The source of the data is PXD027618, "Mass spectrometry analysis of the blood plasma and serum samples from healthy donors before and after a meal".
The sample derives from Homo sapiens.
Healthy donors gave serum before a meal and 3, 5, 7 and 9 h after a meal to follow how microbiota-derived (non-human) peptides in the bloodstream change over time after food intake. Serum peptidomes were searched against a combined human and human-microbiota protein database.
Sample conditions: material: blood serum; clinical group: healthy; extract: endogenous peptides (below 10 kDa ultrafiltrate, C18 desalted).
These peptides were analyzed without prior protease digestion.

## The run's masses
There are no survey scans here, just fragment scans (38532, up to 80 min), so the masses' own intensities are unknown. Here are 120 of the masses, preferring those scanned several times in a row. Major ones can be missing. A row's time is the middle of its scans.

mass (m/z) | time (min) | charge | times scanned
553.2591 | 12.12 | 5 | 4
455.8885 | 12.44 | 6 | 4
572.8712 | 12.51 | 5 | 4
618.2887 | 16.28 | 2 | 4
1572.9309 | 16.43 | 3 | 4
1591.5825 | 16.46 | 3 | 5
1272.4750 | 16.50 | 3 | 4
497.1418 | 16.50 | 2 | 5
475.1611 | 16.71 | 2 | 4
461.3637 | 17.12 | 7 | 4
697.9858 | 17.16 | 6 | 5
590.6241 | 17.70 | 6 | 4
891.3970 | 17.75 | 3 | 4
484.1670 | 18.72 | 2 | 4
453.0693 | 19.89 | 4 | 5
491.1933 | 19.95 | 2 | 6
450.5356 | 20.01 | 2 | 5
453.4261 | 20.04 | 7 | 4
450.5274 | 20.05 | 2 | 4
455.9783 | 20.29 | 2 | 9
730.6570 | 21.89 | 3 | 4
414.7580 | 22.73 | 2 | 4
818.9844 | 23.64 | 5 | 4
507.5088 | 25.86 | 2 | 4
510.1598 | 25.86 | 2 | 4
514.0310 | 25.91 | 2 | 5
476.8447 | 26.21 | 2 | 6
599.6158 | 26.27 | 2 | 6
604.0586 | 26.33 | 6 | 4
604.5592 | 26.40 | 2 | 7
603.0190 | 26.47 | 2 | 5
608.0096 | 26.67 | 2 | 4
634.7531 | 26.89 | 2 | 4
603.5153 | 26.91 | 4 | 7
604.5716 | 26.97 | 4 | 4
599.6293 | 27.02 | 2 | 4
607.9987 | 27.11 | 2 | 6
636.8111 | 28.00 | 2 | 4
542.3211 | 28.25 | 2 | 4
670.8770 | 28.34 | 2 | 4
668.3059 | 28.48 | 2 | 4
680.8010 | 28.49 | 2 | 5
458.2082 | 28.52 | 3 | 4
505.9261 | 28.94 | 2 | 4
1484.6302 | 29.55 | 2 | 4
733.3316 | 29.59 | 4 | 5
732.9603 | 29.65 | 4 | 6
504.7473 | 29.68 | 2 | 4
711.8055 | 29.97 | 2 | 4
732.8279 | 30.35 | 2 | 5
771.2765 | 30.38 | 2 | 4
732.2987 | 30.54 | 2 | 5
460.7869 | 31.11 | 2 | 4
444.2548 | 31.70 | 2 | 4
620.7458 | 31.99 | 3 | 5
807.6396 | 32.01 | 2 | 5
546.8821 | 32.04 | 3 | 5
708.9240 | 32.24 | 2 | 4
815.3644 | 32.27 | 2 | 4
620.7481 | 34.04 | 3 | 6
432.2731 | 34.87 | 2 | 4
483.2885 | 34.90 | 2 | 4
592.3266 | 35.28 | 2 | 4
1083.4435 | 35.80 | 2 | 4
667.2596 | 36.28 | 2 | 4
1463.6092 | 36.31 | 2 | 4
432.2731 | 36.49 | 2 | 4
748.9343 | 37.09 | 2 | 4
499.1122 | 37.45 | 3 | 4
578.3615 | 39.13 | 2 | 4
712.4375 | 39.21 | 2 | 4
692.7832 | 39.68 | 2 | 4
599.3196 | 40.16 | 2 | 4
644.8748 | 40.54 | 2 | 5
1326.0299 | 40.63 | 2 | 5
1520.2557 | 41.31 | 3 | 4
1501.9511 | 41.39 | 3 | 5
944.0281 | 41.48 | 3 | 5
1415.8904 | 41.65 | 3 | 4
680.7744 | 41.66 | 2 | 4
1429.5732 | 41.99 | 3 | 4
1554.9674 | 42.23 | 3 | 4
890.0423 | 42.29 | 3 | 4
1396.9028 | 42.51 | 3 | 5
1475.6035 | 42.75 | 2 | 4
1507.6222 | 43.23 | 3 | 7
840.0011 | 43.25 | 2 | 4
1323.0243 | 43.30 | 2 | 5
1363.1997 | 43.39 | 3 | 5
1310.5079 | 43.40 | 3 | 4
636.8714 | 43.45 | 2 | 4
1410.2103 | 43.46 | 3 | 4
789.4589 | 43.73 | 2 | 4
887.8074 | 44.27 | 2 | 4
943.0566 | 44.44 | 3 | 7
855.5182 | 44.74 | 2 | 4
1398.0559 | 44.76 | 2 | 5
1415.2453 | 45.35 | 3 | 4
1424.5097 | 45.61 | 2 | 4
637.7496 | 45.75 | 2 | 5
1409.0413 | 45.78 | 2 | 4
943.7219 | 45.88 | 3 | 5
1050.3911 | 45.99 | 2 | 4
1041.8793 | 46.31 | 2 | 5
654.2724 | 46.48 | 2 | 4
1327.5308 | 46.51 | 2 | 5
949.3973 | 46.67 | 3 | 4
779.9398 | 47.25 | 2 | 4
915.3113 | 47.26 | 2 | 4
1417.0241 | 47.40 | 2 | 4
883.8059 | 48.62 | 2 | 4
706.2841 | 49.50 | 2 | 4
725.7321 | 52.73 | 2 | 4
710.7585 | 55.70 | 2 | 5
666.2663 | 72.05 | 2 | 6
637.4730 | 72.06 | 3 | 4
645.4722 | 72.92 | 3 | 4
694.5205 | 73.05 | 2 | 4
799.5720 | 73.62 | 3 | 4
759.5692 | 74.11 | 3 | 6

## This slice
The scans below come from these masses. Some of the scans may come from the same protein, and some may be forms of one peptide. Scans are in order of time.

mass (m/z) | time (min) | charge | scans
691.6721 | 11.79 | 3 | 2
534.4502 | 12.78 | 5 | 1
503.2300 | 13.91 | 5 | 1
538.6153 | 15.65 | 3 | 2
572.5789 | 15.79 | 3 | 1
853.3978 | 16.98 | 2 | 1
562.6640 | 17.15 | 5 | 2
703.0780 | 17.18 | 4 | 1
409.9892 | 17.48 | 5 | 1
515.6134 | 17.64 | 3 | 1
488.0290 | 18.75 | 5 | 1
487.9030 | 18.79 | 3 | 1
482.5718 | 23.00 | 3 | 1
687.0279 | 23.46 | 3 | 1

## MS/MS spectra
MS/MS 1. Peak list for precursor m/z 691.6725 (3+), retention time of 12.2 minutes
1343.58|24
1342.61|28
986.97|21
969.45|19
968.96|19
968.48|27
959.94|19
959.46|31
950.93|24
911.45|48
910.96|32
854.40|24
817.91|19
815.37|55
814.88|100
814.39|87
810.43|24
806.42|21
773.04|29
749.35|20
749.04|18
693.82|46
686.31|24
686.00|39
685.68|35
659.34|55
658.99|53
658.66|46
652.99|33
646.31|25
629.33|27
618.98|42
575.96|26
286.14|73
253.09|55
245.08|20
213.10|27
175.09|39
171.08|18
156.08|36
First choice: HDWGHEKQRKHNLGHGH
Confidence: high
From: Kininogen-1 (KNG1, P01042)
Peak identities: 156.08 -> y1, 213.10 -> y2, 253.09 -> b2, 685.68 -> precursor-H2O+++, 686.00 -> precursor-NH3+++, 817.91 -> y14++, 910.96 -> y15++, 959.46 -> b16++, 968.48 -> y16++

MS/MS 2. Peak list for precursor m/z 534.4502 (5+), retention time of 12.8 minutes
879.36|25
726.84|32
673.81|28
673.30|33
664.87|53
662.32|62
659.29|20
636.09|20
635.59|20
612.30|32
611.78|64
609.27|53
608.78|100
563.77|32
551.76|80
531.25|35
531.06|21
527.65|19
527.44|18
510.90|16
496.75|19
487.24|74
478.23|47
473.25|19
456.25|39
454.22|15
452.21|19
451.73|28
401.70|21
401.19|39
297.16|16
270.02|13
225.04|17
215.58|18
First choice: RRMQNDTAENETTEKEEKSESR
Confidence: high
From: Caldesmon (CALD1, Q05682)
Peak identities: 401.19 -> b6++, 451.73 -> b7++, 478.23 -> y4, 487.24 -> b8++, 496.75 -> y8++, 551.76 -> b9++, 608.78 -> b10++, 662.32 -> y11++, 673.30 -> b11++, 726.84 -> y12++

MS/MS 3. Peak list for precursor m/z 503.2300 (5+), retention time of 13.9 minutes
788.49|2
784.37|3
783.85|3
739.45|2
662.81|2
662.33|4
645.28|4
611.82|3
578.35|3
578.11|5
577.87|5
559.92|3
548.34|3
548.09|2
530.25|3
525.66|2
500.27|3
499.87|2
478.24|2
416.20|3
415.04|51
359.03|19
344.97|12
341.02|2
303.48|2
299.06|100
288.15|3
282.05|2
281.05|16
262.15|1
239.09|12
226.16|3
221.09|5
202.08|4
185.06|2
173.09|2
First choice: RMQNDTAENETTEKEEKSESR
Confidence: high
From: Caldesmon (CALD1, Q05682)
Peak identities: 262.15 -> y2, 288.15 -> b2, 416.20 -> b3, 530.25 -> b4, 645.28 -> b5, 662.33 -> y11++

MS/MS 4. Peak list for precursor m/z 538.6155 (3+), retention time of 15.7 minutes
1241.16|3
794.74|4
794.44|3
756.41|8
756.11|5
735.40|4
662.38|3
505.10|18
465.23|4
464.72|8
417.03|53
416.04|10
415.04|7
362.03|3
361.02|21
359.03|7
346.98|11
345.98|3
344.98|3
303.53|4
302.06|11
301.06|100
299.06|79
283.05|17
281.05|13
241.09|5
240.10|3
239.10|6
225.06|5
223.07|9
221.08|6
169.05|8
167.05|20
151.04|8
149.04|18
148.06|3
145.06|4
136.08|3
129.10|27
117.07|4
First choice: SGGEIKIHKMEQKE
Confidence: low
From: LIM domain and actin-binding protein 1 (LIMA1, Q9UHB6), if the peptide is right
Peak identities: 117.07 -> a2, 145.06 -> b2, 148.06 -> y1, 465.23 -> y7++, 735.40 -> y12++

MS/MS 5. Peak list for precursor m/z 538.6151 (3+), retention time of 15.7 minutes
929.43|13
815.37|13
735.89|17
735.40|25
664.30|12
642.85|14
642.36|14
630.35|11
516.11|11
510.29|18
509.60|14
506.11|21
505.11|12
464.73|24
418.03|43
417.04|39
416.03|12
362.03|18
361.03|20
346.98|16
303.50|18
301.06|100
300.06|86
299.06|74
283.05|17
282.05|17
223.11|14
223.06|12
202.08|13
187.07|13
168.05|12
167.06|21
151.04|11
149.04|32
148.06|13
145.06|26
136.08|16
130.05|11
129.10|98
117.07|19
First choice: SGGEIKIHKMEQKE
Confidence: high
From: LIM domain and actin-binding protein 1 (LIMA1, Q9UHB6)
Peak identities: 117.07 -> a2, 130.05 -> y1-H2O, 145.06 -> b2, 148.06 -> y1, 202.08 -> b3, 509.60 -> y13+++, 642.36 -> y10++, 642.85 -> y10++ isotope, 664.30 -> y5, 735.40 -> y12++

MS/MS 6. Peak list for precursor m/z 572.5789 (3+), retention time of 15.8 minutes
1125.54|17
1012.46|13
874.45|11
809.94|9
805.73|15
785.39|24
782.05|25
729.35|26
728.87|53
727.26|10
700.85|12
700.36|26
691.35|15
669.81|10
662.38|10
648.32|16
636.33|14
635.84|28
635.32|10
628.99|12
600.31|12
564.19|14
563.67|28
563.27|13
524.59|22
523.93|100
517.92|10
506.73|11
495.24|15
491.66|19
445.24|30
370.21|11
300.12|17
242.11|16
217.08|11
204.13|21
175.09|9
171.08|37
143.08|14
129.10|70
First choice: [-17.0265]-QRNDDDEEEAARER
Confidence: low
From: Caldesmon (CALD1, Q05682), if the peptide is right
Peak identities: 495.24 -> y8++, 727.26 -> b6

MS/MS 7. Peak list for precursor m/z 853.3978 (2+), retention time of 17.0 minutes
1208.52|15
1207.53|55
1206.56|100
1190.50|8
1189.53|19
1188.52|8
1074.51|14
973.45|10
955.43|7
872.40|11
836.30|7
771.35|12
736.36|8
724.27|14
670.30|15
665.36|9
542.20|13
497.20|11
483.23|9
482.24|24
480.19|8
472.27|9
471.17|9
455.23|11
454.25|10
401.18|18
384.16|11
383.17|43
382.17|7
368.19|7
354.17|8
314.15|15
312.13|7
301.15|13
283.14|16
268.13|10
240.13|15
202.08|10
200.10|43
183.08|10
First choice: AQNSVPDEEAKTTTTN
Confidence: high
From: Caldesmon (CALD1, Q05682)
Peak identities: 183.08 -> b2-NH3, 200.10 -> b2, 202.08 -> internal-NS, 314.15 -> b3, 383.17 -> b4-H2O, 401.18 -> b4, 482.24 -> b5-H2O, 665.36 -> y6, 1188.52 -> y11-H2O, 1189.53 -> y11-NH3, 1206.56 -> y11

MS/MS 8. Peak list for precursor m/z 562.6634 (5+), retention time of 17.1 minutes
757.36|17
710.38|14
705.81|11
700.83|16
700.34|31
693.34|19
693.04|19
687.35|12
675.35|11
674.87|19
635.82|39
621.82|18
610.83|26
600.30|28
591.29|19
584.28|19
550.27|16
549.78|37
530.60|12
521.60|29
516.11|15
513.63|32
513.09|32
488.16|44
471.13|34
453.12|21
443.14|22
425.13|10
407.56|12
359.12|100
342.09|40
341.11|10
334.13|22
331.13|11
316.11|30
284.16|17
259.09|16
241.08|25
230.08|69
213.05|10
First choice: LPSRRMQNDTAENETTEKEEKSES
Confidence: high
From: Caldesmon (CALD1, Q05682)
Peak identities: 549.78 -> b9++, 591.29 -> b10-H2O++, 600.30 -> b10++, 635.82 -> b11++, 700.34 -> b12++, 705.81 -> y12++, 757.36 -> b13++

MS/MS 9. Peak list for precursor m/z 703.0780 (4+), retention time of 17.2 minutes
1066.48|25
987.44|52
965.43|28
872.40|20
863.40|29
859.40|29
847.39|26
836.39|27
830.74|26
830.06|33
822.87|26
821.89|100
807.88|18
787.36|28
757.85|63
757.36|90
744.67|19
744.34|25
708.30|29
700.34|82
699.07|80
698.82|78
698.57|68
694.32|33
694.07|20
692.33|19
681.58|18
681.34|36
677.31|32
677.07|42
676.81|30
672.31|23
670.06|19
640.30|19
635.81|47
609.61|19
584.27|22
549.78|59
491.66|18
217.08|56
The same neutral mass as scan 8, in a different charge state and at about the same time. The peaks in common include scan 8's b9++, b11++, b12++ and b13++.
First choice: LPSRRMQNDTAENETTEKEEKSES
Confidence: very high
From: Caldesmon (CALD1, Q05682)
Peak identities: 217.08 -> y2-H2O, 549.78 -> b9++, 584.27 -> y10++, 635.81 -> b11++, 698.57 -> precursor-H2O++++, 698.82 -> precursor-NH3++++, 699.07 -> precursor-NH3++++ isotope, 700.34 -> b12++, 708.30 -> y6, 744.34 -> b19+++, 757.36 -> b13++, 787.36 -> b20+++, 821.89 -> b14++, 830.06 -> b21+++, 836.39 -> y7, 863.40 -> b15-H2O++, 872.40 -> b15++, 965.43 -> y8, 987.44 -> b17++, 1066.48 -> y9

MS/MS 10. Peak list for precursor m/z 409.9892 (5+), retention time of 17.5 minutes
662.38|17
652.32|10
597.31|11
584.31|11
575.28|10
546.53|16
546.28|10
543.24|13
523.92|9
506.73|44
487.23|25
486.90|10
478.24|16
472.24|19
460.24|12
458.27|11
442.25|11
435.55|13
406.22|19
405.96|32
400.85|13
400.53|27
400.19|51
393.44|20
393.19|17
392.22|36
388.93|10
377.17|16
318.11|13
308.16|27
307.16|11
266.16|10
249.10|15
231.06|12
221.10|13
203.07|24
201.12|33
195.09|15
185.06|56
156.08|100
First choice: DDDLEHQGGHVLDHGHKH
Confidence: high
From: Kininogen-1 (KNG1, P01042)
Peak identities: 156.08 -> y1, 203.07 -> a2, 231.06 -> b2, 308.16 -> y5++, 460.24 -> y4-H2O, 478.24 -> y4, 486.90 -> y13+++, 597.31 -> y11++, 652.32 -> y12-H2O++

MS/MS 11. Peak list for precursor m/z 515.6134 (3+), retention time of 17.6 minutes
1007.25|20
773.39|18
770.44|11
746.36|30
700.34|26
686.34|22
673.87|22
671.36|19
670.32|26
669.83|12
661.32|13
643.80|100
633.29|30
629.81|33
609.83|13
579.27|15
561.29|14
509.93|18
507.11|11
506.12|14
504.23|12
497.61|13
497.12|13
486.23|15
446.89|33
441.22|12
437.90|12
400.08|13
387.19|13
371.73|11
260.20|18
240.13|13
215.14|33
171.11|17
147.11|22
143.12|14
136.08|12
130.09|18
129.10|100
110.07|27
First choice: TPKGSSLKIEERAE
Confidence: high
From: Caldesmon (CALD1, Q05682)
Peak identities: 171.11 -> a2, 486.23 -> y4-H2O, 504.23 -> y4, 609.83 -> y11++, 633.29 -> y5, 671.36 -> b7, 673.87 -> y12++, 746.36 -> y6

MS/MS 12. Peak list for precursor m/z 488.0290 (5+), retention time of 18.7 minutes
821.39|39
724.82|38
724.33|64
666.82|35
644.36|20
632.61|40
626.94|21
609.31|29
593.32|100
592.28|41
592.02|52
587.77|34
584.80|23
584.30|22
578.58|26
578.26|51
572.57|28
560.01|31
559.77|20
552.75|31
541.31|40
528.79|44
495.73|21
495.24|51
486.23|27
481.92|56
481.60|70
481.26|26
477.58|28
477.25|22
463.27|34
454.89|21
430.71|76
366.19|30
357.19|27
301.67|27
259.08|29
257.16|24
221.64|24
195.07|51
First choice: AERIAYQRNDDDEEEAARER
Confidence: high
From: Caldesmon (CALD1, Q05682)
Peak identities: 301.67 -> y5++, 357.19 -> b3, 366.19 -> y6++, 430.71 -> y7++, 486.23 -> y8-H2O++, 495.24 -> y8++, 541.31 -> b5, 552.75 -> y9++, 609.31 -> b10++, 632.61 -> y15+++, 666.82 -> b11++, 724.33 -> b12++

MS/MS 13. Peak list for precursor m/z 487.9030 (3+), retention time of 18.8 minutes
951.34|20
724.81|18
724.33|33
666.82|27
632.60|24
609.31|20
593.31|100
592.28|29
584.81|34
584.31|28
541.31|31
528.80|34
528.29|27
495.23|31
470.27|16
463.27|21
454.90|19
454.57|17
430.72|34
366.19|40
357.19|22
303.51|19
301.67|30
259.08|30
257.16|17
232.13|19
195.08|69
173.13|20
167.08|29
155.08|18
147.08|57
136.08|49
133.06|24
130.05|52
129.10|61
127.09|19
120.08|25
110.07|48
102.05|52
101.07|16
First choice: EM[+15.9949]EMRQLQRGPA
Confidence: high
From: Carboxypeptidase N catalytic chain (CPN1, P15169)
Peak identities: 101.07 -> imm Q, 102.05 -> a1, 259.08 -> b2-H2O, 463.27 -> y8++, 528.29 -> y5, 528.80 -> y9++, 584.31 -> y10-H2O++, 584.81 -> y10-NH3++, 593.31 -> y10++, 666.82 -> y11++

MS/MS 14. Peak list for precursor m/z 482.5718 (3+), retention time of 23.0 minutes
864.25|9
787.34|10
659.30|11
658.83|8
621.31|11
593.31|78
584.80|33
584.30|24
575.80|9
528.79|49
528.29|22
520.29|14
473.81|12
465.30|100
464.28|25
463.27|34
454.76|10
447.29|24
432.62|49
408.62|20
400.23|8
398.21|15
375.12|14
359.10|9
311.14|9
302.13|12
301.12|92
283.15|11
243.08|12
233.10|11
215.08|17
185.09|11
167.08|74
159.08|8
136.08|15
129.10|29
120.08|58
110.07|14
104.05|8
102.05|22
Relative to scan 13, the neutral mass is about 15.99 Da lighter. Shared peaks include that scan's y5, y8++, y9++ and y10++. Moved by the same mass, divided by the ion's charge: that scan's y11++ to 658.83.
First choice: EMEMRQLQRGPA
Confidence: very high
From: Carboxypeptidase N catalytic chain (CPN1, P15169)
Peak identities: 102.05 -> a1, 104.05 -> imm M, 233.10 -> a2, 243.08 -> b2-H2O, 400.23 -> y4, 454.76 -> y8-NH3++, 463.27 -> y8++, 528.29 -> y5, 528.79 -> y9++, 584.30 -> y10-H2O++, 584.80 -> y10-NH3++, 593.31 -> y10++, 658.83 -> y11++

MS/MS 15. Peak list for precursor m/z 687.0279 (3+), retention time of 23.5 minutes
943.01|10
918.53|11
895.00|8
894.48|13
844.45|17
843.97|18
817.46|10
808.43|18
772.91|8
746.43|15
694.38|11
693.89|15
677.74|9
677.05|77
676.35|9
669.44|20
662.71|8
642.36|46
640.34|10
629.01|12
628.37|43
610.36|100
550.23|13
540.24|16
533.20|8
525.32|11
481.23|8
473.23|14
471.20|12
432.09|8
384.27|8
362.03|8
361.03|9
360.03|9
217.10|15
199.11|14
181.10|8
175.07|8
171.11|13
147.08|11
First choice: SSPTAAGTPNKETAGLKVGVSS
Confidence: high
From: Caldesmon (CALD1, Q05682)
Peak identities: 147.08 -> a2, 175.07 -> b2, 629.01 -> y20+++, 693.89 -> y14++, 746.43 -> y8, 772.91 -> y16++, 808.43 -> y17++, 843.97 -> y18++, 894.48 -> y19++, 918.53 -> y10, 943.01 -> y20++

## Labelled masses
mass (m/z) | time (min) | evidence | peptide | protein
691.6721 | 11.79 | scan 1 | HDWGHEKQRKHNLGHGH | KNG1
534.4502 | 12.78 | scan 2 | RRMQNDTAENETTEKEEKSESR | CALD1
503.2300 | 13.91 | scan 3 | RMQNDTAENETTEKEEKSESR | CALD1
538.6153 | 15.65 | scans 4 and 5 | SGGEIKIHKMEQKE | LIMA1
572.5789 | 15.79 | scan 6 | [-17.0265]-QRNDDDEEEAARER (uncertain) | CALD1, if the peptide is right
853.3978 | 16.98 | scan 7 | AQNSVPDEEAKTTTTN | CALD1
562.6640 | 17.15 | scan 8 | LPSRRMQNDTAENETTEKEEKSES | CALD1
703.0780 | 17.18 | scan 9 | LPSRRMQNDTAENETTEKEEKSES | CALD1
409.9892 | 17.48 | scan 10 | DDDLEHQGGHVLDHGHKH | KNG1
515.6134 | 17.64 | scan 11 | TPKGSSLKIEERAE | CALD1
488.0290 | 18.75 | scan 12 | AERIAYQRNDDDEEEAARER | CALD1
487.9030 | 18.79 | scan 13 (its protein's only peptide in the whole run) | EM[+15.9949]EMRQLQRGPA | CPN1 (rests on one peptide)
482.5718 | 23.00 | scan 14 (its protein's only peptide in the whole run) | EMEMRQLQRGPA | CPN1 (rests on one peptide)
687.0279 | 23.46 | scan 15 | SSPTAAGTPNKETAGLKVGVSS | CALD1

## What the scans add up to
- Scans 1 and 10: 2 peptides of Kininogen-1 (KNG1, P01042). These scans cover residues 429-445 and 480-497 of its 644 residues.
- Scans 2, 3, 7, 8, 9, 11, 12 and 15: 7 peptides of Caldesmon (CALD1, Q05682). These scans cover residues 22-41, 70-85, 132-156, 638-651 and 723-744 of its 793 residues. Scan 6 may belong here too.